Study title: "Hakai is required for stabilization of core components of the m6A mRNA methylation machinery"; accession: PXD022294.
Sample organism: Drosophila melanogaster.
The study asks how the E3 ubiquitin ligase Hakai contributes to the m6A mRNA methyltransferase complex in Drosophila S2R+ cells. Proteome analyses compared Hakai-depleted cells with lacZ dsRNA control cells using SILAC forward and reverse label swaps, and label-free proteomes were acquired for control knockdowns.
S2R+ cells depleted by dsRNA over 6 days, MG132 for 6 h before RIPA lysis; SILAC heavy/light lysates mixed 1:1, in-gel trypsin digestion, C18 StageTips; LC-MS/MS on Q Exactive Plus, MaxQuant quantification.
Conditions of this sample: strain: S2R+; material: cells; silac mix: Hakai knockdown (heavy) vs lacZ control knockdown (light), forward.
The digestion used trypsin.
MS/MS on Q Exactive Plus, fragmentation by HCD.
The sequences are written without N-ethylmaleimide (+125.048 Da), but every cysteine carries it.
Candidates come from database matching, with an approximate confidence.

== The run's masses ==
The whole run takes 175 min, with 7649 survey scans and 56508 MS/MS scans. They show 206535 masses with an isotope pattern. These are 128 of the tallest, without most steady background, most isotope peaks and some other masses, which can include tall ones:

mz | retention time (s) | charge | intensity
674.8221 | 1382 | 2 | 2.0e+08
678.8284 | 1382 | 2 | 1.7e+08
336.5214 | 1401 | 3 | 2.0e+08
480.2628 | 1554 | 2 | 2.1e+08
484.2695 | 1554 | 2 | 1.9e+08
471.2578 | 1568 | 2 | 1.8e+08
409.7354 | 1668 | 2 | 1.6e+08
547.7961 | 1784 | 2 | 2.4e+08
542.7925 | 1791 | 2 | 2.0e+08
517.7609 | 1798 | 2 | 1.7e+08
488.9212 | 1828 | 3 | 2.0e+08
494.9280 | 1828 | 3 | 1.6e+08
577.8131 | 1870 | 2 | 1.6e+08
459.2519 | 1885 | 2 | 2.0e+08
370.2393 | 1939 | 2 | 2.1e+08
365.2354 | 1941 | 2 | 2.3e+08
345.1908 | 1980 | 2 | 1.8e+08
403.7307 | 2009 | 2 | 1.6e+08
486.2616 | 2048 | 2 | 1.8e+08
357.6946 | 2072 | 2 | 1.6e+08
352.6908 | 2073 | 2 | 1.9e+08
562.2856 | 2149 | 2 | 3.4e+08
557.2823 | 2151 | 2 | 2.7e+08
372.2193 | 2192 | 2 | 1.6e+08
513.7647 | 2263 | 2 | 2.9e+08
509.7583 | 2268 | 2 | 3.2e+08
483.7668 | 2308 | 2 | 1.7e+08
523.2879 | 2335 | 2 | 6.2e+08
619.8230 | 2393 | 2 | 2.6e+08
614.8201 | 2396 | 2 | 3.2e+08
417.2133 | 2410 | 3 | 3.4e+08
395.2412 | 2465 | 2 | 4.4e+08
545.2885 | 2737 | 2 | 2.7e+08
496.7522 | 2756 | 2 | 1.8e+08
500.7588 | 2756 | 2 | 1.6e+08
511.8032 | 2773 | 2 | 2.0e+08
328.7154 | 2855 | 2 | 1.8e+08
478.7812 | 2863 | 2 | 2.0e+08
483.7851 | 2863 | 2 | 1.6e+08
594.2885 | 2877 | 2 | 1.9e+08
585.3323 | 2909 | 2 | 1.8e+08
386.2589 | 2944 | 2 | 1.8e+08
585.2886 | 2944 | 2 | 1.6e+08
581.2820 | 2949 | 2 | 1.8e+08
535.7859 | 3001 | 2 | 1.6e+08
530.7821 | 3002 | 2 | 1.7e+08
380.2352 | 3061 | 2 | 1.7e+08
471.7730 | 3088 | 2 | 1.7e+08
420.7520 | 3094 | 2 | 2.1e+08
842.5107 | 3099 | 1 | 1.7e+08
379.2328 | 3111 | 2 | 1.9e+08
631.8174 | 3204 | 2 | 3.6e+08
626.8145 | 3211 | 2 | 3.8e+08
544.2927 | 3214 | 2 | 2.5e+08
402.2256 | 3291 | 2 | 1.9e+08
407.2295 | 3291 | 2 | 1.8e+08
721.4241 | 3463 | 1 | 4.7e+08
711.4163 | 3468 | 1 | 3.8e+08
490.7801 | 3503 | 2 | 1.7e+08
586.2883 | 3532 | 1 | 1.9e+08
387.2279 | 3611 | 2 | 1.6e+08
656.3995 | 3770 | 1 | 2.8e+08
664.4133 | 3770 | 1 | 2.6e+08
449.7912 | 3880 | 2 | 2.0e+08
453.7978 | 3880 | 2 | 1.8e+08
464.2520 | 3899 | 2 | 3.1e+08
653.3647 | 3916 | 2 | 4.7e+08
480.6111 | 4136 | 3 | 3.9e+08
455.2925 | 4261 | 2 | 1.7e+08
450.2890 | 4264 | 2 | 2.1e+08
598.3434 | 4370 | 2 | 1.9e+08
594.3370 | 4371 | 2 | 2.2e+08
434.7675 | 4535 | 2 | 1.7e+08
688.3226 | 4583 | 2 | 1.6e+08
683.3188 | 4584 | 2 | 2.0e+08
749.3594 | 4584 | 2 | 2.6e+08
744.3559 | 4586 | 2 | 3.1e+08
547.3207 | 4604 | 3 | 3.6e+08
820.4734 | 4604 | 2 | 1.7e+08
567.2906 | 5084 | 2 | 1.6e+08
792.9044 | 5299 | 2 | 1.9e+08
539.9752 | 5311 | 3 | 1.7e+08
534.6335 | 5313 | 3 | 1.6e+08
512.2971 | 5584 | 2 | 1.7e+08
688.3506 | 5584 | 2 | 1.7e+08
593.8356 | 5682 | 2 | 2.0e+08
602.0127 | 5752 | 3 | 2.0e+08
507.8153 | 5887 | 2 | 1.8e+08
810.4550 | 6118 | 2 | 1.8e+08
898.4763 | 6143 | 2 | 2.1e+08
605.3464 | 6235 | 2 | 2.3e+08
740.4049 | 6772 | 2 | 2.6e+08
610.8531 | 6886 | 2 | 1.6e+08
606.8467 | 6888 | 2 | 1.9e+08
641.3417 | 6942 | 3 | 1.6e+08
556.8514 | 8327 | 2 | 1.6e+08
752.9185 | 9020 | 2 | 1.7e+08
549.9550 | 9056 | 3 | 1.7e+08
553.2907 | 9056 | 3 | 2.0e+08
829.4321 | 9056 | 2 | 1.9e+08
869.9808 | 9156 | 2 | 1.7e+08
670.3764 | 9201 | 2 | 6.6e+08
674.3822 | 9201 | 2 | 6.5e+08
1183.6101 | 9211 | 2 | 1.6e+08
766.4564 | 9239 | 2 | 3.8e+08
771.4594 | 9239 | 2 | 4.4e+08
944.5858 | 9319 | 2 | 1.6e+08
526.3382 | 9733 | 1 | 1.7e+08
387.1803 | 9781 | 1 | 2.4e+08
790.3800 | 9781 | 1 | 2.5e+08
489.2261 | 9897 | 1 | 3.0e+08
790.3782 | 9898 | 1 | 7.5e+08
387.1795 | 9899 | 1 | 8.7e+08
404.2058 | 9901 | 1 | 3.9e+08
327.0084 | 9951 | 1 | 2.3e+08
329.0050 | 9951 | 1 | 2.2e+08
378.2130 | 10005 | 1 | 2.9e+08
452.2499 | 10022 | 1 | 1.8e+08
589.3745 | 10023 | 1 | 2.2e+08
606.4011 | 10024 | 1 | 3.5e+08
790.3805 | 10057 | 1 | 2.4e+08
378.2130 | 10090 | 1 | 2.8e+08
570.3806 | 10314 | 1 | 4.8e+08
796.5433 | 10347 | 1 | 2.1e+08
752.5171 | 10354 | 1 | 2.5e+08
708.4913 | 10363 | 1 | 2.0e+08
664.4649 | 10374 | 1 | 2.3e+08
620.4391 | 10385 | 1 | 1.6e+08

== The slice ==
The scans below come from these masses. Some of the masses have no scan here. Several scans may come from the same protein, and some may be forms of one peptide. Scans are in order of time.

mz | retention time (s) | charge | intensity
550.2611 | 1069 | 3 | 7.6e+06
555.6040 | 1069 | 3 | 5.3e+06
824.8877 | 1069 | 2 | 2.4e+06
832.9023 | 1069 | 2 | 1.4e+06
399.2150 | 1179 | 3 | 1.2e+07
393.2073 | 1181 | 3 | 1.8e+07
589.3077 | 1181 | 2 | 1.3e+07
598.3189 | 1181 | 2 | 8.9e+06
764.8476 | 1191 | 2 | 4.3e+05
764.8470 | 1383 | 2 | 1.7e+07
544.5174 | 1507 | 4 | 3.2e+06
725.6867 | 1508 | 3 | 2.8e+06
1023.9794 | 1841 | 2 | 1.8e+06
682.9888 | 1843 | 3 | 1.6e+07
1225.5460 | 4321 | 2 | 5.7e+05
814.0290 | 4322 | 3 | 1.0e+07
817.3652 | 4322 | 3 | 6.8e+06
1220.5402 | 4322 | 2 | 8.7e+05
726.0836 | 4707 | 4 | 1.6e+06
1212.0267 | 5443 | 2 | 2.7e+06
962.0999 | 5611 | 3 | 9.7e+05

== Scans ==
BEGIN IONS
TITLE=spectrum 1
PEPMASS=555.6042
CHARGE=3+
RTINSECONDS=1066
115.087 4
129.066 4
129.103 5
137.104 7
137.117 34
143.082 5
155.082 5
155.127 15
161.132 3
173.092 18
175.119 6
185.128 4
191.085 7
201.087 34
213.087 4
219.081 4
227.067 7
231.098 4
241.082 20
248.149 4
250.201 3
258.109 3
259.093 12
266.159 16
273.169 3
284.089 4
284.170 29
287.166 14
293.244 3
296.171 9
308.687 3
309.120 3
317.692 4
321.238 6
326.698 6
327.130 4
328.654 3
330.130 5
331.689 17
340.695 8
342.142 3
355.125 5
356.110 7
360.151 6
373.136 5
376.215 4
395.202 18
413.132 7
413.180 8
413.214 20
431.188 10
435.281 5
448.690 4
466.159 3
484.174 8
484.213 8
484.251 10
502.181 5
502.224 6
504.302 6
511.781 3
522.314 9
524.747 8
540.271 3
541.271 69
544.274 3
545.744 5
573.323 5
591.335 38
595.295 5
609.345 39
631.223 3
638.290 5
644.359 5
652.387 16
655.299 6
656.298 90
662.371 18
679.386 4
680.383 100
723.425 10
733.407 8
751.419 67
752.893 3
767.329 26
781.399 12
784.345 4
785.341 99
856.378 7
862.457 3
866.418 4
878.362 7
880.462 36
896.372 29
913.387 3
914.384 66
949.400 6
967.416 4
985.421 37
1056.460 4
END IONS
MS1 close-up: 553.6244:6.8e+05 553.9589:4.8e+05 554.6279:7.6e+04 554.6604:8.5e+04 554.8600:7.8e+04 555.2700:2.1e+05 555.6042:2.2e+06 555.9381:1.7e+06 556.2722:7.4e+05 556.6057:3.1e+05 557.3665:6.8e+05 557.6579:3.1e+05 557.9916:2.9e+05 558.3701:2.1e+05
Ions assigned:
- 680.383: b8
- 785.341: y7
- 656.298: y6
- 541.271: y5
- 751.419: b9
- 914.384: y8
- 609.345: b7
- 591.335: b7-H2O
- 985.421: y9
- 880.462: b10
- 137.117: y1-H2O
- 201.087: internal AE
- 896.372: y8-H2O
- 284.170: y2
- 767.329: y7-H2O
- 413.214: y3
- 241.082: internal EE-H2O
- 662.371: b8-H2O
- 395.202: y3-H2O
- 173.092: internal AE-CO
- 331.689: b8-H2O++
- 266.159: y2-H2O
- 652.387: a8
- 155.127: y1
- 259.093: internal EE
- 484.251: y4
- 723.425: a9
- 296.171: b7-H2O++
- 522.314: b6
- 484.213: y9-H2O++
- 733.407: b9-H2O
- 340.695: b8++
- 504.302: b6-H2O
- 321.238: b3
- 330.130: internal AEE
- 435.281: b5
- 638.290: y6-H2O
- 143.082: internal AA
- 373.136: internal EDGA
- 1056.460: y10
- 448.690: y8-H2O++
- 115.087: internal AA-CO
- 376.215: b9++
- 129.066: internal AG
- 967.416: y9-H2O
- 185.128: internal IA
- 231.098: internal EE-CO
- 258.109: internal GAE
- 862.457: b10-H2O
- 328.654: y6++
- 293.244: a3
- 250.201: b2
Leading candidate: K[Label:13C(6)15N(2)]IAGGSSAAEEDGAEEK[Label:13C(6)15N(2)] - confident, 99%
From: Nuclear pore complex protein Nup50 (Nup50, Q7K0D8)

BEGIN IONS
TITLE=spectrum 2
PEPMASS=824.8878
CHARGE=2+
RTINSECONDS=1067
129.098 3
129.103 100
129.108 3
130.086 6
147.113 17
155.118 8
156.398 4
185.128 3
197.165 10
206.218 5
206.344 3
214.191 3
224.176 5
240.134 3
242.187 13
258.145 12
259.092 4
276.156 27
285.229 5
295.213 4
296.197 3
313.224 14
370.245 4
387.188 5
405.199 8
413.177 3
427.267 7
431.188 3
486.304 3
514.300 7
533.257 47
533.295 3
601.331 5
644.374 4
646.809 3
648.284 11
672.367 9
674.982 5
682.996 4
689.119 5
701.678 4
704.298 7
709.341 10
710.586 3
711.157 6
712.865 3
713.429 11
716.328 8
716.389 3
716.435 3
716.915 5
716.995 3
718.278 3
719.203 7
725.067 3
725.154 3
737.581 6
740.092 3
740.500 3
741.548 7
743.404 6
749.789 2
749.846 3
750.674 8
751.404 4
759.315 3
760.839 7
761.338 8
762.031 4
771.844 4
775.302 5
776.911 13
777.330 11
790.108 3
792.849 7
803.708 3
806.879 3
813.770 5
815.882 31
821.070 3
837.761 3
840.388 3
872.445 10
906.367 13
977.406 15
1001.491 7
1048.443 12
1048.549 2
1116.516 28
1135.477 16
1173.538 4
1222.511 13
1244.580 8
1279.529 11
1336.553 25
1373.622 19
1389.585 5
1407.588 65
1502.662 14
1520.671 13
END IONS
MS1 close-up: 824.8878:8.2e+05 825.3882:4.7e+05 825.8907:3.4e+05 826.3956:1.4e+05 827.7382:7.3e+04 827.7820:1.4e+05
Ions assigned:
- 129.103: y1-H2O
- 1407.588: y15
- 533.257: y5
- 815.882: precursor-H2O++
- 1116.516: b12
- 276.156: y2
- 1336.553: y14
- 1373.622: b15
- 147.113: y1
- 1135.477: y11
- 977.406: y9
- 1502.662: b16
- 313.224: b3
- 1520.671: y16
- 1222.511: y12
- 242.187: b2
- 906.367: y8
- 1048.443: y10
- 258.145: y2-H2O
- 1279.529: y13
- 777.330: y7
- 648.284: y6
- 872.445: b10
- 672.367: b8
- 761.338: y16++ isotope
- 405.199: y3
- 1244.580: b14
- 427.267: b5
- 1001.491: b11
- 760.839: y16++
- 704.298: y15++
- 514.300: b6
- 130.086: y1-NH3
- 743.404: b9
- 601.331: b7
- 224.176: b2-H2O
- 285.229: a3
- 387.188: y3-H2O
- 1389.585: y15-H2O
- 259.092: internal EE
- 370.245: b4
- 644.374: a8
- 295.213: b3-H2O
- 1173.538: b13
- 185.128: internal IA
- 214.191: a2
- 759.315: y7-H2O
- 296.197: b3-NH3
- 486.304: a6
Leading candidate: KIAGGSSAAEEDGAEEK - confident, 99%
From: Nuclear pore complex protein Nup50 (Nup50, Q7K0D8)

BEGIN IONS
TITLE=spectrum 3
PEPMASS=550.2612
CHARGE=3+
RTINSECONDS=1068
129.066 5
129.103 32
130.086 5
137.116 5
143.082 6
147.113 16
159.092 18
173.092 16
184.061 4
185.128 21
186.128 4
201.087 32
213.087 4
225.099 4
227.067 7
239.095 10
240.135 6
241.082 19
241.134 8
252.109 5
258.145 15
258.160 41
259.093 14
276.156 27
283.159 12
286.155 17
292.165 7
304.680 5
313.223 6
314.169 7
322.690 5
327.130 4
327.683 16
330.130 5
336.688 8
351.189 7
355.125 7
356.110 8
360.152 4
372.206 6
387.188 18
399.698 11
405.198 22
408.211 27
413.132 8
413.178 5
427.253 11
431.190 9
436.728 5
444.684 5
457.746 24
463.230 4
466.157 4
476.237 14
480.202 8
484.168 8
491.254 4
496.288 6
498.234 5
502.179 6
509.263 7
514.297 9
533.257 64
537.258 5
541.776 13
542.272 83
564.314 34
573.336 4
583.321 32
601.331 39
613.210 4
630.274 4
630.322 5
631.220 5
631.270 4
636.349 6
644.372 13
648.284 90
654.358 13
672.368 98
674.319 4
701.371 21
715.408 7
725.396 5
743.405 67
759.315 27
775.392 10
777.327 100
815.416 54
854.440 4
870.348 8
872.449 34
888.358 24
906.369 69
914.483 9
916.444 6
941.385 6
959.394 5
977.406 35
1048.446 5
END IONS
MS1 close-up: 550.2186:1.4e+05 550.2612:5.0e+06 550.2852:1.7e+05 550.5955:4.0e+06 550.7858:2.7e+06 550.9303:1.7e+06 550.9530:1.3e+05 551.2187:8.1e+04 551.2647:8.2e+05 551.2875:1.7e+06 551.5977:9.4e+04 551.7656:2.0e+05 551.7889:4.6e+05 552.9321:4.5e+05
The same neutral mass as scan 2, at another charge and at about the same time. The peaks in common include that scan's y2, y3, y5, y6, y7, y8, y9 and y10.
Ions assigned:
- 777.327: y7
- 672.368: b8
- 648.284: y6
- 906.369: y8
- 743.405: b9
- 533.257: y5
- 601.331: b7
- 977.406: y9
- 872.449: b10
- 129.103: y1-H2O
- 201.087: internal AE
- 583.321: b7-H2O
- 276.156: y2
- 759.315: y7-H2O
- 888.358: y8-H2O
- 405.198: y3
- 185.128: internal IA
- 241.082: internal EE-H2O
- 387.188: y3-H2O
- 147.113: y1
- 327.683: b8-H2O++
- 173.092: internal AE-CO
- 258.145: y2-H2O
- 259.093: internal EE
- 476.237: y4
- 654.358: b8-H2O
- 644.372: a8
- 514.297: b6
- 480.202: y9-H2O++
- 336.688: b8++
- 292.165: b7-H2O++
- 715.408: a9
- 313.223: b3
- 372.206: b9++
- 496.288: b6-H2O
- 143.082: internal AA
- 130.086: y1-NH3
- 444.684: y8-H2O++
- 330.130: internal AEE
- 436.728: b10++
- 1048.446: y10
- 129.066: internal AG
- 725.396: b9-H2O
- 959.394: y9-H2O
- 854.440: b10-H2O
- 573.336: a7
- 630.274: y6-H2O
Leading candidate: KIAGGSSAAEEDGAEEK - confident, 99%
From: Nuclear pore complex protein Nup50 (Nup50, Q7K0D8)

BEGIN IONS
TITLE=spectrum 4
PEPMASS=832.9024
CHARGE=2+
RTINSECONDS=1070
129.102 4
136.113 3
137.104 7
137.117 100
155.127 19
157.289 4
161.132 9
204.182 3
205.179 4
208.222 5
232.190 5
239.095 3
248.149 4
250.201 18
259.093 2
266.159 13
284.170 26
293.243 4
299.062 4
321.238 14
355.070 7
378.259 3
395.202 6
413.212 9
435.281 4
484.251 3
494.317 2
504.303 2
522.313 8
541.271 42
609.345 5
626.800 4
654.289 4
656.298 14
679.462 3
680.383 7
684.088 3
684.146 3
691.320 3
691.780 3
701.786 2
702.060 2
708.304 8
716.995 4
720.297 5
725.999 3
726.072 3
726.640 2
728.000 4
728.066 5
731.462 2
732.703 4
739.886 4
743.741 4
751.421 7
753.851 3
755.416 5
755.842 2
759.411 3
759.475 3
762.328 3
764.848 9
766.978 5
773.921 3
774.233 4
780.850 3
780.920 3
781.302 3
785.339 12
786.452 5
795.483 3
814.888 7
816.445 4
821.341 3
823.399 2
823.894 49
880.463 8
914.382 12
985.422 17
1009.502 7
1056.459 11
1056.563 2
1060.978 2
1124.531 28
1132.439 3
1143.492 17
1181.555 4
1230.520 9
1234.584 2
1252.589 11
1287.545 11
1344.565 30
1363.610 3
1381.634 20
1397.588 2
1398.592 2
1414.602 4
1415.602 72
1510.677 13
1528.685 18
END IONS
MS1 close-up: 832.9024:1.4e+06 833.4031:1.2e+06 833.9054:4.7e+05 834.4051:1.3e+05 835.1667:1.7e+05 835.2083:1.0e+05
The same neutral mass as scan 1, at another charge and at about the same time. Shared peaks include scan 1's y3, y4, y5, y6, y7, y8, y9 and y10.
Ions assigned:
- 137.117: y1-H2O
- 1415.602: y15
- 823.894: precursor-H2O++
- 541.271: y5
- 1344.565: y14
- 1124.531: b12
- 284.170: y2
- 1381.634: b15
- 155.127: y1
- 1528.685: y16
- 250.201: b2
- 985.422: y9
- 1143.492: y11
- 321.238: b3
- 656.298: y6
- 1510.677: b16
- 266.159: y2-H2O
- 914.382: y8
- 785.339: y7
- 1056.459: y10
- 1287.545: y13
- 1252.589: b14
- 764.848: y16++
- 1230.520: y12
- 413.212: y3
- 522.313: b6
- 708.304: y15++
- 880.463: b10
- 751.421: b9
- 680.383: b8
- 1009.502: b11
- 395.202: y3-H2O
- 232.190: b2-H2O
- 609.345: b7
- 435.281: b5
- 293.243: a3
- 1181.555: b13
- 626.800: b14++
- 378.259: b4
- 484.251: y4
- 691.320: b15++
- 755.842: b16++
- 504.303: b6-H2O
- 259.093: internal EE
- 494.317: a6
- 1234.584: b14-H2O
- 1398.592: y15-H2O isotope
- 1397.588: y15-H2O
Leading candidate: K[Label:13C(6)15N(2)]IAGGSSAAEEDGAEEK[Label:13C(6)15N(2)] - confident, 99%
From: Nuclear pore complex protein Nup50 (Nup50, Q7K0D8)

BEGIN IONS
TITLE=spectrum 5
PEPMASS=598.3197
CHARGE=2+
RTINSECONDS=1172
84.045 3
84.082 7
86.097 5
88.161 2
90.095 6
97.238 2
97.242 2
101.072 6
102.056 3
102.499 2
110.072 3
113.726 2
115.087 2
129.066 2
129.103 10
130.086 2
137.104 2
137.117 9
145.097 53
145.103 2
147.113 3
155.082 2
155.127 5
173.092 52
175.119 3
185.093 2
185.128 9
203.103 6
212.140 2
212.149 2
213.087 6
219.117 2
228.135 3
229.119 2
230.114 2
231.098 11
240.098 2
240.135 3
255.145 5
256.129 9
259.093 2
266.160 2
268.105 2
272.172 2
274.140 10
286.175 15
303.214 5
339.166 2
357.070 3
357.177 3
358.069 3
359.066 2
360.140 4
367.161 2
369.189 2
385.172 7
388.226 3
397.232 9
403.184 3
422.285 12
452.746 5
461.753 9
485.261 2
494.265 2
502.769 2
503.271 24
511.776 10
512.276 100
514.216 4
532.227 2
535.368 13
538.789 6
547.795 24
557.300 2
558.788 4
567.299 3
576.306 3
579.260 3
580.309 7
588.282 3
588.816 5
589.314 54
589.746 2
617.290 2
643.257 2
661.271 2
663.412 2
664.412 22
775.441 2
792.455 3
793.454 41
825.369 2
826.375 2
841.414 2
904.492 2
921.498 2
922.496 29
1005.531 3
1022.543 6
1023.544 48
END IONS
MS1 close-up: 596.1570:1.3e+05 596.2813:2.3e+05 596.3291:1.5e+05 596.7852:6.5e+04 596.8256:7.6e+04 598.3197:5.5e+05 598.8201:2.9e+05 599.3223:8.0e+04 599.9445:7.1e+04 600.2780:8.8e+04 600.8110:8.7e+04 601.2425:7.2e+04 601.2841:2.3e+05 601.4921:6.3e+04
Ions assigned:
- 512.276: y8++
- 589.314: precursor-H2O++
- 145.097: a2
- 173.092: b2
- 1023.544: y8
- 793.454: y6
- 922.496: y7
- 503.271: y8-H2O++
- 547.795: y9++
- 664.412: y5
- 286.175: y2
- 535.368: y4
- 422.285: y3
- 231.098: internal TE
- 274.140: b3
- 397.232: y6++
- 256.129: b3-H2O
- 185.128: y1
- 461.753: y7++
- 385.172: b4-H2O
- 538.789: y9-H2O++
- 203.103: internal TE-CO
- 213.087: internal TE-H2O
- 452.746: y7-H2O++
- 86.097: Imm-L/I
- 360.140: internal TEE
- 514.216: b5-H2O
- 102.056: Imm-E
- 388.226: y6-H2O++
- 403.184: b4
- 1005.531: y8-H2O
- 84.045: Imm-E-H2O
- 259.093: internal EE
- 532.227: b5
- 775.441: y6-H2O
- 643.257: b6-H2O
- 661.271: b6
- 155.082: b2-H2O
- 904.492: y7-H2O
Leading candidate: TATEEELK[Label:13C(6)15N(2)]TR[Label:13C(6)15N(4)] - confident, 99%
From: Nuclear pore complex protein Nup50 (Nup50, Q7K0D8)

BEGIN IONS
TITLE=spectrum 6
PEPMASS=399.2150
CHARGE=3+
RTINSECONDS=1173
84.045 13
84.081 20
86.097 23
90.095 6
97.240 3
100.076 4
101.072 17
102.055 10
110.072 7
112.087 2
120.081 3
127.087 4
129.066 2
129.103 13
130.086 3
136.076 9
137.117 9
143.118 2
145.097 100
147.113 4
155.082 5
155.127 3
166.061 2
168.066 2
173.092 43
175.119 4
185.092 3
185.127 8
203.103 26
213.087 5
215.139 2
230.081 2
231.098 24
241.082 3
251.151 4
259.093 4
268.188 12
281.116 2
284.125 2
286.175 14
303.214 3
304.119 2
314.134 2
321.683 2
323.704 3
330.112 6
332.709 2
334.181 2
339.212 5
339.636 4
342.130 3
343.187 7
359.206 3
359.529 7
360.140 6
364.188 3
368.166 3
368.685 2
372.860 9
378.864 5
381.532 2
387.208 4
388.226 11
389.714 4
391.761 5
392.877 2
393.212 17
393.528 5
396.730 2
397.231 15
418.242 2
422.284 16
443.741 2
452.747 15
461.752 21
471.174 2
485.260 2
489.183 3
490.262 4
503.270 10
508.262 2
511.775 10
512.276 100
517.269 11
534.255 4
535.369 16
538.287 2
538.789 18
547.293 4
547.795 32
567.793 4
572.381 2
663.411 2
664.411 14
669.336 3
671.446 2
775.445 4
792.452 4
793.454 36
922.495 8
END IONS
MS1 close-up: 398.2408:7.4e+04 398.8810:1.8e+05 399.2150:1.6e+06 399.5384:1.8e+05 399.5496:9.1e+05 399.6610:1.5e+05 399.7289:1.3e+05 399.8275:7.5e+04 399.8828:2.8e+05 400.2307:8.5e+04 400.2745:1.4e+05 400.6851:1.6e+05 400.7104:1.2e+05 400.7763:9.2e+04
The same neutral mass as scan 5, in a different charge state and at about the same time. Recurring here: scan 5's y4, y5, y6, y6++, y7, y7++, y8++ and y9++.
Ions assigned:
- 145.097: a2
- 512.276: y8++
- 173.092: b2
- 793.454: y6
- 547.795: y9++
- 203.103: internal TE-CO
- 231.098: internal TE
- 86.097: Imm-L/I
- 461.752: y7++
- 538.789: y9-H2O++
- 393.212: precursor-H2O+++
- 422.284: y3
- 535.369: y4
- 397.231: y6++
- 452.747: y7-H2O++
- 286.175: y2
- 664.411: y5
- 84.045: Imm-E-H2O
- 268.188: y4++
- 388.226: y6-H2O++
- 503.270: y8-H2O++
- 102.055: Imm-E
- 922.495: y7
- 185.127: y1
- 360.140: internal TEE
- 155.082: b2-H2O
- 213.087: internal TE-H2O
- 259.093: internal EE
- 775.445: y6-H2O
- 323.704: y5-H2O++
- 489.183: internal TEEE
- 241.082: internal EE-H2O
- 342.130: internal TEE-H2O
- 332.709: y5++
Leading candidate: TATEEELK[Label:13C(6)15N(2)]TR[Label:13C(6)15N(4)] - confident, 99%
From: Nuclear pore complex protein Nup50 (Nup50, Q7K0D8)

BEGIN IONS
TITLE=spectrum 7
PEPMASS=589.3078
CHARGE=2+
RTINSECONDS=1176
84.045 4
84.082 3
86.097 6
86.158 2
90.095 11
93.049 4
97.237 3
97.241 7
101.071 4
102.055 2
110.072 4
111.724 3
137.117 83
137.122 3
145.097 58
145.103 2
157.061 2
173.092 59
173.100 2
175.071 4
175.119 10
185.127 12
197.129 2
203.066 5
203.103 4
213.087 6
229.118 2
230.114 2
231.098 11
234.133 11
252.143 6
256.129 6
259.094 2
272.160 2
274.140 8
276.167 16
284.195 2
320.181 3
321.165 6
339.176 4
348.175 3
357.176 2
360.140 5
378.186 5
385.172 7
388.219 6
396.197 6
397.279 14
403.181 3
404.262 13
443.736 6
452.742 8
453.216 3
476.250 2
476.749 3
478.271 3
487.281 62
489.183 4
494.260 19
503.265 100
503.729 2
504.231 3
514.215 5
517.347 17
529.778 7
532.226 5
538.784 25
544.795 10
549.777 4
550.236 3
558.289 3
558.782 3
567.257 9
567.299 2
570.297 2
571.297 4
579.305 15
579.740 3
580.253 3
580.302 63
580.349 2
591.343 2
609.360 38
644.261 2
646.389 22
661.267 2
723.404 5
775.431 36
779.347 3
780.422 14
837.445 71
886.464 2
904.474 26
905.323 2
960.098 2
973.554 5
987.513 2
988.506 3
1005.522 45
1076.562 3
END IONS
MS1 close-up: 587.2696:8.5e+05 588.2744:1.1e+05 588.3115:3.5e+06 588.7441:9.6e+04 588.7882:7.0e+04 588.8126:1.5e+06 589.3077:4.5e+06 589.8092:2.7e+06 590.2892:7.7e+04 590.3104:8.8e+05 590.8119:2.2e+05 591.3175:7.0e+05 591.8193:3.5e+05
Against scan 6, the neutral mass is about 18.02 Da lighter. Shared peaks include that scan's b2. Moved by the same mass, divided by the ion's charge: scan 6's y3 to 404.262, y4 to 517.347, y5 to 646.389, y6 to 775.431, y6++ to 388.219.
Ions assigned:
- 503.265: y8++
- 580.302: precursor-H2O++
- 173.092: b2
- 145.097: a2
- 1005.522: y8
- 775.431: y6
- 904.474: y7
- 538.784: y9++
- 646.389: y5
- 494.260: y8-H2O++
- 517.347: y4
- 276.167: y2
- 404.262: y3
- 231.098: internal TE
- 175.119: y1
- 274.140: b3
- 452.742: y7++
- 385.172: b4-H2O
- 529.778: y9-H2O++
- 388.219: y6++
- 213.087: internal TE-H2O
- 256.129: b3-H2O
- 443.736: y7-H2O++
- 86.097: Imm-L/I
- 360.140: internal TEE
- 532.226: b5
- 514.215: b5-H2O
- 203.103: internal TE-CO
- 84.045: Imm-E-H2O
- 489.183: internal TEEE
- 403.181: b4
- 84.082: Imm-K-NH3
- 504.231: a5
- 1076.562: y9
- 102.055: Imm-E
- 661.267: b6
- 886.464: y7-H2O
- 259.094: internal EE
- 987.513: y8-H2O
Leading candidate: TATEEELKTR - confident, 99%
From: Nuclear pore complex protein Nup50 (Nup50, Q7K0D8)

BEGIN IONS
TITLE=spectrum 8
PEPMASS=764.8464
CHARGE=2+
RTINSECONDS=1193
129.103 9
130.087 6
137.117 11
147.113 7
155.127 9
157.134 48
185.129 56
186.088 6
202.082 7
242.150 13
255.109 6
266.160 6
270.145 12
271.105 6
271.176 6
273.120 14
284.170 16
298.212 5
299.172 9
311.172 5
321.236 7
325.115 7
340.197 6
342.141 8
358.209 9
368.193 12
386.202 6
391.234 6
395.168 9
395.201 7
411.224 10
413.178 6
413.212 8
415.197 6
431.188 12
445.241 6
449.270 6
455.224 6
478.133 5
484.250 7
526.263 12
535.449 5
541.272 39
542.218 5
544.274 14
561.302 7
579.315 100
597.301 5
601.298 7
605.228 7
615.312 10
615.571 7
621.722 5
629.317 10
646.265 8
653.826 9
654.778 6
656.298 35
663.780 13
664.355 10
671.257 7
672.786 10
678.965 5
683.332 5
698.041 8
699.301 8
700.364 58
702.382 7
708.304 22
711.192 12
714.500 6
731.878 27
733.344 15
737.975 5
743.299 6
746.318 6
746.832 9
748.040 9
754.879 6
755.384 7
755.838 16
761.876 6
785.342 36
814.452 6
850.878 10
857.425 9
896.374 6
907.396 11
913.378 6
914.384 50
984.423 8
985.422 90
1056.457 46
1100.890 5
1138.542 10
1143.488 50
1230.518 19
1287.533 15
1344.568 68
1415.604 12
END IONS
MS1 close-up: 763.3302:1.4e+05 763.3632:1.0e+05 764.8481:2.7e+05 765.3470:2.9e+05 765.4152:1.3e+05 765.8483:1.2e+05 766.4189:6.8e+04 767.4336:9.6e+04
Against scan 4, this peptide measures about 136.11 Da lighter. Shared peaks include scan 4's y9, y10, y11, y12, y13, y14, y15 and y15++. Moved by the same mass: that scan's b3 to 185.129 (b2 here), b4 to 242.150 (b3 here), b5 to 299.172 (b4 here), b6 to 386.202 (b5 here), b8 to 544.274 (b7 here).
Ions assigned:
- 985.422: y9
- 1344.568: y14
- 185.129: b2
- 914.384: y8
- 1143.488: y11
- 157.134: a2
- 1056.457: y10
- 541.272: y5
- 785.342: y7
- 656.298: y6
- 708.304: y15++
- 1230.518: y12
- 284.170: y2
- 755.838: precursor-H2O++
- 1287.533: y13
- 273.120: internal AGGS
- 544.274: b7
- 663.780: y14-H2O++
- 242.150: b3
- 526.263: b7-H2O
- 368.193: b5-H2O
- 1415.604: y15
- 137.117: y1-H2O
- 672.786: y14++
- 615.312: b8
- 155.127: y1
- 299.172: b4
- 358.209: a5
- 699.301: y15-H2O++
- 413.212: y3
- 395.201: y3-H2O
- 484.250: y4
- 202.082: internal GGS
- 271.176: a4
- 186.088: internal AGG
- 266.160: y2-H2O
- 896.374: y8-H2O
- 386.202: b5
- 455.224: b6-H2O
- 597.301: b8-H2O
Leading candidate: IAGGSSAAEEDGAEEK[Label:13C(6)15N(2)] - confident, 99%
From: Nuclear pore complex protein Nup50 (Nup50, Q7K0D8)

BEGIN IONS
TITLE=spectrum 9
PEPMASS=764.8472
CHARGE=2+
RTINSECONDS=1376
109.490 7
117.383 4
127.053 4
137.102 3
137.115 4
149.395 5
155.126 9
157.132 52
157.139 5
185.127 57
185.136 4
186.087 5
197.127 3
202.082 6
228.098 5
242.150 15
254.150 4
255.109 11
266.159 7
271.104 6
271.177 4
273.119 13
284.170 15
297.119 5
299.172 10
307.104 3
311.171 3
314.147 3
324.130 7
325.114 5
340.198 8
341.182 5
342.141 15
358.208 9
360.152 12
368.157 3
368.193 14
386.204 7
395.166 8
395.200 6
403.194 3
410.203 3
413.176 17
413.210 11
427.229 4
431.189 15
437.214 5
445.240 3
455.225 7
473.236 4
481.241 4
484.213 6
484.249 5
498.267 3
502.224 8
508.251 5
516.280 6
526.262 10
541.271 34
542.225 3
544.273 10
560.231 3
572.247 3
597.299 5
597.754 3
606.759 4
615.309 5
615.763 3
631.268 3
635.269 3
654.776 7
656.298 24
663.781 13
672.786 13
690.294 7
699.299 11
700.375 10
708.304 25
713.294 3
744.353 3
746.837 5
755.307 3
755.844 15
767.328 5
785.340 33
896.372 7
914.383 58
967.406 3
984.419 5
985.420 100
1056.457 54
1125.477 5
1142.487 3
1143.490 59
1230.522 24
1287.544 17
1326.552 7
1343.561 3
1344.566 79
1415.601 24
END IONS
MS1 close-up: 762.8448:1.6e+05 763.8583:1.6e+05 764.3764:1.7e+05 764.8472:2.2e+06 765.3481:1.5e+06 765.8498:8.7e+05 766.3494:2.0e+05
The same precursor as scan 8, but 3 min later. The peaks in common include that scan's y10, y11, y12, y13, y14, y14++, y15 and y15++.
Ions assigned:
- 985.420: y9
- 1344.566: y14
- 1143.490: y11
- 914.383: y8
- 185.127: b2
- 1056.457: y10
- 157.132: a2
- 541.271: y5
- 785.340: y7
- 708.304: y15++
- 1230.522: y12
- 1415.601: y15
- 656.298: y6
- 1287.544: y13
- 242.150: b3
- 755.844: precursor-H2O++
- 284.170: y2
- 368.193: b5-H2O
- 273.119: internal AGGS
- 663.781: y14-H2O++
- 672.786: y14++
- 413.210: y3
- 699.299: y15-H2O++
- 299.172: b4
- 526.262: b7-H2O
- 544.273: b7
- 358.208: a5
- 155.126: y1
- 455.225: b6-H2O
- 896.372: y8-H2O
- 386.204: b5
- 266.159: y2-H2O
- 1326.552: y14-H2O
- 395.200: y3-H2O
- 484.213: y9-H2O++
- 202.082: internal GGS
- 516.280: a7
- 615.309: b8
- 767.328: y7-H2O
- 597.299: b8-H2O
- 186.087: internal AGG
- 1125.477: y11-H2O
- 484.249: y4
- 271.177: a4
- 137.115: y1-H2O
- 606.759: y12-H2O++
- 473.236: b6
- 445.240: a6
- 744.353: b9
- 967.406: y9-H2O
- 572.247: y11++
- 635.269: y13-H2O++
- 615.763: y12++
Leading candidate: IAGGSSAAEEDGAEEK[Label:13C(6)15N(2)] - confident, 99%
From: Nuclear pore complex protein Nup50 (Nup50, Q7K0D8)

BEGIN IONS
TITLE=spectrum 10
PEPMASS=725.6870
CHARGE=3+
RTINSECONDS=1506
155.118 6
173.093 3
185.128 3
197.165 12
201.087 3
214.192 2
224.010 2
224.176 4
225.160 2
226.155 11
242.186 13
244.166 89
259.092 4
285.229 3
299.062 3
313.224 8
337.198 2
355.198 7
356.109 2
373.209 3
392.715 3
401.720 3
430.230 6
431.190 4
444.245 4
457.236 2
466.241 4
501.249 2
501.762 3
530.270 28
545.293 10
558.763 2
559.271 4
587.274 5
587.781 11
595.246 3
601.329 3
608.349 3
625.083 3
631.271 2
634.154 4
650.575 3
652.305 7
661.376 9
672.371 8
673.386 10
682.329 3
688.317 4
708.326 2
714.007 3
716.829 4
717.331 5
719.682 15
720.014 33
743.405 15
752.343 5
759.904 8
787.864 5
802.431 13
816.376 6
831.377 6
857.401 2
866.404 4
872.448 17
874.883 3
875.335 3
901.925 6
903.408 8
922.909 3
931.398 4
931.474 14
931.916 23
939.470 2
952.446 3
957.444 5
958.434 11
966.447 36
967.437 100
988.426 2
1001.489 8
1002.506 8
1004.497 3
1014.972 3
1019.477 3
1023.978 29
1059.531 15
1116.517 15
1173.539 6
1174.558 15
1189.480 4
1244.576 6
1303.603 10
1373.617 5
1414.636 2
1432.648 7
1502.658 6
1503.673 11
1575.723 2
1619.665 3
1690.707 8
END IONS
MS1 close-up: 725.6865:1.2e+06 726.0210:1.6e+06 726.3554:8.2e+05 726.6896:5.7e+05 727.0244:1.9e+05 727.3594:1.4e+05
Relative to scan 3, this peptide measures about 526.28 Da heavier. Shared peaks include scan 3's b3, b7, b8, b9 and b10. Shifted by that mass: that scan's y1 to 673.386 (y6 here), y2 to 802.431 (y7 here), y3 to 931.474 (y8 here), y4 to 1002.506 (y9 here), y5 to 1059.531 (y10 here).
Ions assigned:
- 967.437: y20++
- 244.166: y2
- 966.447: b20++
- 720.014: precursor-NH3+++
- 1023.978: y21++
- 530.270: y10++
- 931.916: y19++
- 872.448: b10
- 743.405: b9
- 1059.531: y10
- 719.682: precursor-H2O+++
- 1116.517: b12
- 1174.558: y11
- 931.474: y8
- 242.186: b2
- 802.431: y7
- 958.434: y20-H2O++
- 1503.673: y14
- 226.155: y2-H2O
- 587.781: y11++
- 545.293: y5
- 673.386: y6
- 1303.603: y12
- 672.371: b8
- 1002.506: y9
- 903.408: y18++
- 1001.489: b11
- 313.224: b3
- 652.305: y12++
- 355.198: y3-H2O
- 1432.648: y13
- 1244.576: b14
- 1502.658: b16
- 1173.539: b13
- 901.925: b19++
- 430.230: internal EKTA
- 831.377: y16++
- 1373.617: b15
- 587.274: b13++
- 717.331: y13++ isotope
- 752.343: y14++
- 957.444: b20-H2O++
- 787.864: y15++
- 716.829: y13++
- 224.176: b2-H2O
- 466.241: y8++
- 444.245: y4
- 866.404: b18++
- 259.092: internal EE
- 201.087: internal AE
- 501.762: y9++
- 922.909: y19-H2O++
- 1014.972: b21++
- 173.093: internal TA
- 373.209: y3
- 601.329: b7
- 401.720: y7++
- 392.715: y7-H2O++
- 185.128: internal IA
- 285.229: a3
- 225.160: b2-NH3
- 337.198: y6++
- 457.236: y8-H2O++
- 857.401: b18-H2O++
- 214.192: a2
- 501.249: b11++
- 558.763: b12++
- 1414.636: y13-H2O
Leading candidate: KIAGGSSAAEEDGAEEKTAEPK - confident, 99%
From: Nuclear pore complex protein Nup50 (Nup50, Q7K0D8)

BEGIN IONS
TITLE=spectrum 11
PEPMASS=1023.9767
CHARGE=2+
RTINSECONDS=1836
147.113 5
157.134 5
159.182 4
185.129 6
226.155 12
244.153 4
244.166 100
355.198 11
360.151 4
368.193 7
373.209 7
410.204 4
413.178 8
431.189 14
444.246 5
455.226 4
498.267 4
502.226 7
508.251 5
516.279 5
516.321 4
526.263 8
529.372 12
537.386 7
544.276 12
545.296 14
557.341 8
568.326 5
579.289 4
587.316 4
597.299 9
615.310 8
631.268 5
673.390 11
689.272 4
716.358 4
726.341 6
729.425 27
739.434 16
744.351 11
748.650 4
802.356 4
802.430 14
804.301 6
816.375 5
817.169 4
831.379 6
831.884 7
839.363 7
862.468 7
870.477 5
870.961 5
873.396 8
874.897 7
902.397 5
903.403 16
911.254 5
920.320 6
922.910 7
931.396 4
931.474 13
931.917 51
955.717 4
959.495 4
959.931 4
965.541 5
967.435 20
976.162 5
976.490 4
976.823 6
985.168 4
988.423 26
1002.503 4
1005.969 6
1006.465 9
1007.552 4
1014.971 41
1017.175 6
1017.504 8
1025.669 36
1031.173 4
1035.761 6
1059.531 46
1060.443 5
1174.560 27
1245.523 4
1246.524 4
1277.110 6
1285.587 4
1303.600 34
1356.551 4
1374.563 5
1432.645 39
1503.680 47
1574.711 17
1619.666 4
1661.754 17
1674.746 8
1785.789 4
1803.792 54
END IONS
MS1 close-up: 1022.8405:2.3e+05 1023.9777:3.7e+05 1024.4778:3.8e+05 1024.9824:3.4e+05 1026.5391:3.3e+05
Compared with scan 10, this peptide measures about 128.10 Da lighter. Shared peaks include that scan's y11, y12, y13, y14, y16++, y18++, y19++ and y20++. Moved by the same mass: that scan's b3 to 185.129 (b2 here), b8 to 544.276 (b7 here), b9 to 615.310 (b8 here), b10 to 744.351 (b9 here), b11 to 873.396 (b10 here).
Ions assigned:
- 244.166: y2
- 1803.792: b19
- 931.917: y19++
- 1503.680: y14
- 1059.531: y10
- 1014.971: precursor-H2O++
- 1432.645: y13
- 1303.600: y12
- 1174.560: y11
- 988.423: b11
- 967.435: y20++
- 1574.711: y15
- 1661.754: y16
- 903.403: y18++
- 545.296: y5
- 802.430: y7
- 931.474: y8
- 226.155: y2-H2O
- 544.276: b7
- 673.390: y6
- 355.198: y3-H2O
- 744.351: b9
- 597.299: b8-H2O
- 873.396: b10
- 615.310: b8
- 1674.746: b18
- 526.263: b7-H2O
- 373.209: y3
- 831.884: y16++ isotope
- 368.193: b5-H2O
- 922.910: y19-H2O++
- 874.897: y17++
- 831.379: y16++
- 726.341: b9-H2O
- 185.129: b2
- 902.397: b19++
- 516.279: a7
- 444.246: y4
- 157.134: a2
- 147.113: y1
- 1374.563: b15
- 1785.789: b19-H2O
- 455.226: b6-H2O
- 1246.524: b14 isotope
- 1356.551: b15-H2O
- 1285.587: y12-H2O
- 1002.503: y9
- 1245.523: b14
- 587.316: a8
- 802.356: b17++
- 716.358: a9
Leading candidate: IAGGSSAAEEDGAEEKTAEPK - confident, 99%
From: Nuclear pore complex protein Nup50 (Nup50, Q7K0D8)

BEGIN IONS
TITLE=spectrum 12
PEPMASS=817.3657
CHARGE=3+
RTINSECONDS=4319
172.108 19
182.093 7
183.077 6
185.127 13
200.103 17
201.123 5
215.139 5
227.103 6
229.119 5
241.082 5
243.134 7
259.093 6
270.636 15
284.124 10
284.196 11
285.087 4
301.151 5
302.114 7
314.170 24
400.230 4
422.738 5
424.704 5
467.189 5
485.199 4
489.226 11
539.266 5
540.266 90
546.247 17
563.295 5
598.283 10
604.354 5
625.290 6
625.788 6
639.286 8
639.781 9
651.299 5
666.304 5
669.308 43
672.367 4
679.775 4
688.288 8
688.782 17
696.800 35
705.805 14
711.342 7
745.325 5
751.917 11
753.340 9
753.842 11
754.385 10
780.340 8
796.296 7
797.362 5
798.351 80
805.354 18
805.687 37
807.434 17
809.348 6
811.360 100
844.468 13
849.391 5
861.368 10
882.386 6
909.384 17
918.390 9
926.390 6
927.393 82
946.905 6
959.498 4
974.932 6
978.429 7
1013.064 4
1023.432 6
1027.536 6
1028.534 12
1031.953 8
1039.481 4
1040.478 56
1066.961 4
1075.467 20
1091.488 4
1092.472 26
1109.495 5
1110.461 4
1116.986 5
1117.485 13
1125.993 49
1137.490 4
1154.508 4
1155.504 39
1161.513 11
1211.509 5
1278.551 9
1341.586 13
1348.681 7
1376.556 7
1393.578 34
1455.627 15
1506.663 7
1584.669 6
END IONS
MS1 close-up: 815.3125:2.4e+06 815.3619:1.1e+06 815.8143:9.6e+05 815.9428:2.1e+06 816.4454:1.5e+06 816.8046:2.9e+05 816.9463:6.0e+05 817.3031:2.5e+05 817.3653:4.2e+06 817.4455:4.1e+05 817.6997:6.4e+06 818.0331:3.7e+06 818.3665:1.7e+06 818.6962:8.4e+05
Ions assigned:
- 811.360: precursor-H2O+++
- 540.266: y4
- 927.393: y7
- 798.351: y6
- 1040.478: y8
- 1125.993: y18++
- 669.308: y5
- 1155.504: y9
- 696.800: b12-H2O++
- 1393.578: b12-NH3
- 1092.472: b10-NH3
- 314.170: y2
- 1075.467: y17++
- 172.108: a2
- 909.384: y7-H2O
- 200.103: b2
- 546.247: b10-H2O++
- 270.636: y4++
- 1455.627: y11
- 705.805: b12++
- 1117.485: y18-NH3++
- 185.127: y1
- 1341.586: y10
- 753.842: b13-NH3++
- 489.226: b9-H2O++
- 1161.513: y19++
- 284.124: b3-NH3
- 861.368: y13++
- 598.283: b6-NH3
- 918.390: y14++
- 753.340: b13-H2O++
- 639.781: b11-NH3++
- 1278.551: b11-NH3
- 639.286: b11-H2O++
- 780.340: y6-H2O
- 1031.953: y16++
- 711.342: b7-H2O
- 243.134: internal LE
- 302.114: internal WD
- 978.429: b9-NH3
- 182.093: b2-H2O
- 1506.663: b13-NH3
- 259.093: internal EE
- 227.103: internal EP
- 946.905: b16-H2O++
- 882.386: b15-H2O++
- 183.077: b2-NH3
- 1584.669: y12
- 974.932: y15++
- 1116.986: y18-H2O++
- 301.151: b3
- 1109.495: b10
- 229.119: internal DL
- 651.299: y5-H2O
- 424.704: b8-H2O++
- 849.391: b8-NH3
- 201.123: internal DL-CO
- 241.082: internal EE-H2O
- 215.139: internal LE-CO
- 1066.961: y17-NH3++
- 1137.490: y9-H2O
- 485.199: b5-NH3
- 1091.488: b10-H2O
Leading candidate: QATSNLNHENWDLEEEPEER[Label:13C(6)15N(4)] - confident, 99%
From: Nuclear pore complex protein Nup50 (Nup50, Q7K0D8)

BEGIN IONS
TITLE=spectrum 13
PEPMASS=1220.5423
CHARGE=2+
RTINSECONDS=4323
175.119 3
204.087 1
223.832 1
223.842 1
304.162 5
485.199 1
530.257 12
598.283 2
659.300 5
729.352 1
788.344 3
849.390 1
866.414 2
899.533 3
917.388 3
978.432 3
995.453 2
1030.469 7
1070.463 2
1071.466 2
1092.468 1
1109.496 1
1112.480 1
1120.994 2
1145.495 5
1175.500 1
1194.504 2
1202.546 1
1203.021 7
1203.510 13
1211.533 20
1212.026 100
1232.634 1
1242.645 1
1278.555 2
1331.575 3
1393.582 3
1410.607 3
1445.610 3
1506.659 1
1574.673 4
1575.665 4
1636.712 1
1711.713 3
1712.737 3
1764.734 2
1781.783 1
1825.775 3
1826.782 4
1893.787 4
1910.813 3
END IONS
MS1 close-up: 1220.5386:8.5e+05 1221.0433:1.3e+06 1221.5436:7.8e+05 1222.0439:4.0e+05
Relative to scan 12, the neutral mass is about 10.01 Da lighter. The peaks in common include that scan's b10. Shifted by that mass: that scan's y1 to 175.119, y2 to 304.162, y4 to 530.257, y5 to 659.300, y6 to 788.344.
Ions assigned:
- 1212.026: precursor-NH3++
- 1211.533: precursor-H2O++
- 530.257: y4
- 1030.469: y8
- 659.300: y5
- 1145.495: y9
- 304.162: y2
- 1575.665: y12 isotope
- 1574.673: y12
- 1826.782: y14 isotope
- 1893.787: b16-NH3
- 175.119: y1
- 917.388: y7
- 1445.610: y11
- 1825.775: y14
- 1410.607: b12
- 788.344: y6
- 1711.713: y13
- 1331.575: y10
- 1910.813: b16
- 1393.582: b12-NH3
- 978.432: b9-NH3
- 866.414: b8
- 1070.463: y17++
- 1278.555: b11-NH3
- 598.283: b6-NH3
- 995.453: b9
- 1120.994: y18++
- 1764.734: b15-NH3
- 1092.468: b10-NH3
- 1781.783: b15
- 1109.496: b10
- 729.352: b7
- 1112.480: y18-NH3++
- 1506.659: b13-NH3
- 849.390: b8-NH3
- 485.199: b5-NH3
Leading candidate: QATSNLNHENWDLEEEPEER - confident, 99%
From: Nuclear pore complex protein Nup50 (Nup50, Q7K0D8)

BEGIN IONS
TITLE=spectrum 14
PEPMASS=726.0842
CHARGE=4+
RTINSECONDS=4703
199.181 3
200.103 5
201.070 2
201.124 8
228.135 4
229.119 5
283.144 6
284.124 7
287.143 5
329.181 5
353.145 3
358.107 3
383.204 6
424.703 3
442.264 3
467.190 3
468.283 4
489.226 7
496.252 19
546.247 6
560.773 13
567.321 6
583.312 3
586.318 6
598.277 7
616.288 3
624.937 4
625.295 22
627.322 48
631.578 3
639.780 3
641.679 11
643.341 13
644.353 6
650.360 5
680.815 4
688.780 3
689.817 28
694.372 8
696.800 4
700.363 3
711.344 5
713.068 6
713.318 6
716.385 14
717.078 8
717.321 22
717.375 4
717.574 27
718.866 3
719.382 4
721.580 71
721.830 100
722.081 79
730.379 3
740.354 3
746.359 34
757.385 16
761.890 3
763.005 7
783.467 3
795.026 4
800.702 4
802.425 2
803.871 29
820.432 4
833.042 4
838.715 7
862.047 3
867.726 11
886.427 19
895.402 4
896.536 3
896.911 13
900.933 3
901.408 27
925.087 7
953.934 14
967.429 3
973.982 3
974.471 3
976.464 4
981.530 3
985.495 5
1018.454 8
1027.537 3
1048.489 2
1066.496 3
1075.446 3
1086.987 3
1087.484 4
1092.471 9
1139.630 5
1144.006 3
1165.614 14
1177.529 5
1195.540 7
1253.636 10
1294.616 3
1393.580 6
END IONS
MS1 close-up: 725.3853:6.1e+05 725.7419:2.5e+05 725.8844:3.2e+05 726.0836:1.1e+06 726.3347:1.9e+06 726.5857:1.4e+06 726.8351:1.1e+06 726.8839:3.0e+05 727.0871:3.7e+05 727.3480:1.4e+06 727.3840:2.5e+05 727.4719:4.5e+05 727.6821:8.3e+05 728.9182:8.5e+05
Compared with scan 12, the neutral mass is about 451.23 Da heavier. Shared peaks include that scan's b2. Shifted by that mass, divided by the ion's charge: that scan's y4++ to 496.252 (y8++ here), y13++ to 1086.987 (y17++ here), y14++ to 1144.006 (y18++ here).
Ions assigned:
- 721.830: precursor-NH3++++
- 722.081: precursor-NH3++++ isotope
- 721.580: precursor-H2O++++
- 746.359: y12++
- 803.871: y13++
- 689.817: y11++
- 901.408: y22+++
- 625.295: y10++
- 496.252: y8++
- 953.934: y15++
- 560.773: y9++
- 896.911: y14++
- 867.726: y21+++
- 1092.471: b10-NH3
- 201.124: internal DL-CO
- 1018.454: y16++
- 838.715: y20+++
- 489.226: b9-H2O++
- 284.124: b3-NH3
- 763.005: y18+++
- 598.277: y14+++
- 925.087: y23+++
- 546.247: b10-H2O++
- 283.144: b3-H2O
- 1393.580: b12-NH3
- 383.204: y6++
- 711.344: b7-H2O
- 200.103: b2
- 229.119: internal DL
- 800.702: y19+++
- 1087.484: y17++ isotope
- 696.800: b12-H2O++
- 228.135: internal NL
- 680.815: y11-H2O++
- 1144.006: y18++
- 424.703: b8-H2O++
- 974.471: y8-NH3
- 1086.987: y17++
- 639.780: b11-NH3++
- 616.288: y10-H2O++
Leading candidate: QATSNLNHENWDLEEEPEERGTFR - confident, 99%
From: Nuclear pore complex protein Nup50 (Nup50, Q7K0D8)

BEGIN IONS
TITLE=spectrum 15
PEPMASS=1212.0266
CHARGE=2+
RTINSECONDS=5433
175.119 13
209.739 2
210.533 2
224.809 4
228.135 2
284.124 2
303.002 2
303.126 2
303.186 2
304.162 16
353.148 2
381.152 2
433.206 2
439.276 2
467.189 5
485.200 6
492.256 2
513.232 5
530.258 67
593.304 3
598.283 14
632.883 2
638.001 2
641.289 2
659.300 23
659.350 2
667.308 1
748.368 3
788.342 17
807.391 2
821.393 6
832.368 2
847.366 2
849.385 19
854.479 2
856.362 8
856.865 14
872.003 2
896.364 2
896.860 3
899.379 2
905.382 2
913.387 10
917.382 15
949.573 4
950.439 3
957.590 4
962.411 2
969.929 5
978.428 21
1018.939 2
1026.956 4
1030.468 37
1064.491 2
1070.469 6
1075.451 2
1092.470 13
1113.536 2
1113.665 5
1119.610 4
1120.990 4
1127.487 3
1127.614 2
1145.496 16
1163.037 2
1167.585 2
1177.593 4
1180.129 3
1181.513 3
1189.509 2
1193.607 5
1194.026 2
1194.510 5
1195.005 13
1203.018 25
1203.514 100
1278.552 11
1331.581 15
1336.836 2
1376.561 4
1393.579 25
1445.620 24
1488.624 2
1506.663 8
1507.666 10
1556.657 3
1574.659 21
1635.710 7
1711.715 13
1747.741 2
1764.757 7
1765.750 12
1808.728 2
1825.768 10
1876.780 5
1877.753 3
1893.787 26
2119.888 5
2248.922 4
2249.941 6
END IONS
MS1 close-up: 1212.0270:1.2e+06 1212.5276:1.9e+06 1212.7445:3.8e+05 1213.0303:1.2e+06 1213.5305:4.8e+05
Compared with scan 13, this peptide measures about 17.03 Da lighter. The peaks in common include scan 13's y9, y10, y11, y12, y13, y14, y17++ and y18++. Moved by the same mass: that scan's b8 to 849.385, b9 to 978.428, b10 to 1092.470, b12 to 1393.579, b15 to 1764.757.
Ions assigned:
- 1203.514: precursor-NH3++
- 530.258: y4
- 1030.468: y8
- 1893.787: b16
- 1393.579: b12
- 1203.018: precursor-H2O++
- 1445.620: y11
- 659.300: y5
- 978.428: b9
- 1574.659: y12
- 849.385: b8
- 788.342: y6
- 1145.496: y9
- 304.162: y2
- 1331.581: y10
- 917.382: y7
- 598.283: b6
- 856.865: y13++ isotope
- 175.119: y1
- 1092.470: b10
- 1711.715: y13
- 1765.750: b15 isotope
- 1278.552: b11
- 1825.768: y14
- 1507.666: b13 isotope
- 913.387: y14++
- 856.362: y13++
- 1506.663: b13
- 1635.710: b14
- 1764.757: b15
- 2249.941: b19 isotope
- 821.393: a8
- 485.200: b5
- 1070.469: y17++
- 969.929: y15++
- 2119.888: b18
- 467.189: b5-H2O
- 1876.780: b16-NH3
- 513.232: y4-NH3
- 1376.561: b12-NH3
- 1026.956: y16++
- 1120.990: y18++
- 2248.922: b19
- 950.439: a9
- 1556.657: y12-H2O
- 1127.487: y9-H2O
- 228.135: internal NL
- 353.148: b4-H2O
- 1808.728: y14-NH3
- 899.379: y7-H2O
- 284.124: b3
- 381.152: internal NHE
- 641.289: y5-H2O
- 832.368: b8-NH3
- 433.206: y3
- 1075.451: b10-NH3
- 847.366: y13-H2O++
Leading candidate: [Gln->pyro-Glu]-QATSNLNHENWDLEEEPEER - confident, 99%
From: Nuclear pore complex protein Nup50 (Nup50, Q7K0D8)

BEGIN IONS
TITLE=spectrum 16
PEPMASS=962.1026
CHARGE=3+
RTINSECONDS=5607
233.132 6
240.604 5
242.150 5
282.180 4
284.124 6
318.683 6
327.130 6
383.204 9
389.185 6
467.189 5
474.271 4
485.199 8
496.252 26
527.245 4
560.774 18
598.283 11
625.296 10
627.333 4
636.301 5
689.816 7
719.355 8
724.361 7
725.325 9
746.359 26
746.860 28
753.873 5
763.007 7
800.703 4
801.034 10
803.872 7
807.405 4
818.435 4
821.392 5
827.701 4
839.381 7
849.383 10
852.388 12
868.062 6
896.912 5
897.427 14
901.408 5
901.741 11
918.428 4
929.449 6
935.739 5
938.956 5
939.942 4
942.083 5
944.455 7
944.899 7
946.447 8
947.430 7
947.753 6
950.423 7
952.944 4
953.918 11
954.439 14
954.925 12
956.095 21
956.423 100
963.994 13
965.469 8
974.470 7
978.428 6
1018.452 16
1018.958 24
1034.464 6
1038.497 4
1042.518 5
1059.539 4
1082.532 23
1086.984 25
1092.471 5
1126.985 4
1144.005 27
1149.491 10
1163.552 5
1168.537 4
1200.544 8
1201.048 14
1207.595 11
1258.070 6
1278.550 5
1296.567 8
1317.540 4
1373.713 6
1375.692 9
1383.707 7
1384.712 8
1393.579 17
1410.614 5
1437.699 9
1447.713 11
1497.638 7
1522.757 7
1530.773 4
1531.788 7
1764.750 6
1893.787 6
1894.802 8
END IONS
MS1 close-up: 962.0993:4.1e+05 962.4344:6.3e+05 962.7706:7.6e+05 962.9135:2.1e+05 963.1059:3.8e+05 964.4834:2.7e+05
Relative to scan 14, the neutral mass is about 17.02 Da lighter. The peaks in common include that scan's y11++, y12++, y13++, y14++, y16++, y17++, y18++ and y22+++.
Ions assigned:
- 956.423: precursor-NH3+++
- 746.860: y12++ isotope
- 1144.005: y18++
- 496.252: y8++
- 746.359: y12++
- 1086.984: y17++
- 1018.958: y16++ isotope
- 956.095: precursor-H2O+++
- 560.774: y9++
- 1393.579: b12
- 1018.452: y16++
- 1201.048: y19++ isotope
- 598.283: b6
- 901.741: y22+++ isotope
- 625.296: y10++
- 849.383: b8
- 383.204: y6++
- 1894.802: b16 isotope
- 485.199: b5
- 1200.544: y19++
- 974.470: y8-NH3
- 803.872: y13++
- 689.816: y11++
- 284.124: b3
- 1764.750: b15
- 1893.787: b16
- 978.428: b9
- 318.683: y5++
- 821.392: a8
- 901.408: y22+++
- 467.189: b5-H2O
- 1278.550: b11
- 896.912: y14++
- 1092.471: b10
Leading candidate: [Gln->pyro-Glu]-QATSNLNHENWDLEEEPEERGTFR - confident, 99%
From: Nuclear pore complex protein Nup50 (Nup50, Q7K0D8)

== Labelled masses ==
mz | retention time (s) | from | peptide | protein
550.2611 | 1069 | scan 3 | KIAGGSSAAEEDGAEEK | Nup50
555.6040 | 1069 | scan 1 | K[Label:13C(6)15N(2)]IAGGSSAAEEDGAEEK[Label:13C(6)15N(2)] | Nup50
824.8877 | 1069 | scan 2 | KIAGGSSAAEEDGAEEK | Nup50
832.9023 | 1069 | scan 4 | K[Label:13C(6)15N(2)]IAGGSSAAEEDGAEEK[Label:13C(6)15N(2)] | Nup50
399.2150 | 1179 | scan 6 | TATEEELK[Label:13C(6)15N(2)]TR[Label:13C(6)15N(4)] | Nup50
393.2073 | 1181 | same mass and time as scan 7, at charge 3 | TATEEELKTR | Nup50
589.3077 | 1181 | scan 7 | TATEEELKTR | Nup50
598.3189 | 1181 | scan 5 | TATEEELK[Label:13C(6)15N(2)]TR[Label:13C(6)15N(4)] | Nup50
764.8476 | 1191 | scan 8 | IAGGSSAAEEDGAEEK[Label:13C(6)15N(2)] | Nup50
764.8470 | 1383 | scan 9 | IAGGSSAAEEDGAEEK[Label:13C(6)15N(2)] | Nup50
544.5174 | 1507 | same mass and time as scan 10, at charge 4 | KIAGGSSAAEEDGAEEKTAEPK | Nup50
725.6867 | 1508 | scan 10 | KIAGGSSAAEEDGAEEKTAEPK | Nup50
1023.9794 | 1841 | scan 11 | IAGGSSAAEEDGAEEKTAEPK | Nup50
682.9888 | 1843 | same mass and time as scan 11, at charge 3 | IAGGSSAAEEDGAEEKTAEPK | Nup50
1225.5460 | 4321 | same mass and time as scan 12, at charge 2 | QATSNLNHENWDLEEEPEER[Label:13C(6)15N(4)] | Nup50
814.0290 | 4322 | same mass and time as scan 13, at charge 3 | QATSNLNHENWDLEEEPEER | Nup50
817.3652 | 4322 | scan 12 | QATSNLNHENWDLEEEPEER[Label:13C(6)15N(4)] | Nup50
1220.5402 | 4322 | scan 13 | QATSNLNHENWDLEEEPEER | Nup50
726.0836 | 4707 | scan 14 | QATSNLNHENWDLEEEPEERGTFR | Nup50
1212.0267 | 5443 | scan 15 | [Gln->pyro-Glu]-QATSNLNHENWDLEEEPEER | Nup50
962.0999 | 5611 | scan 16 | [Gln->pyro-Glu]-QATSNLNHENWDLEEEPEERGTFR | Nup50

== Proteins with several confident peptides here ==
- Scans 1, 2, 3, 4, 5, 6, 7, 8, 9, 10, 11, 12, 13, 14, 15 and 16: 7 peptides of Nuclear pore complex protein Nup50 (Nup50, Q7K0D8). These scans cover residues 6-39 and 47-68 of its 564 residues.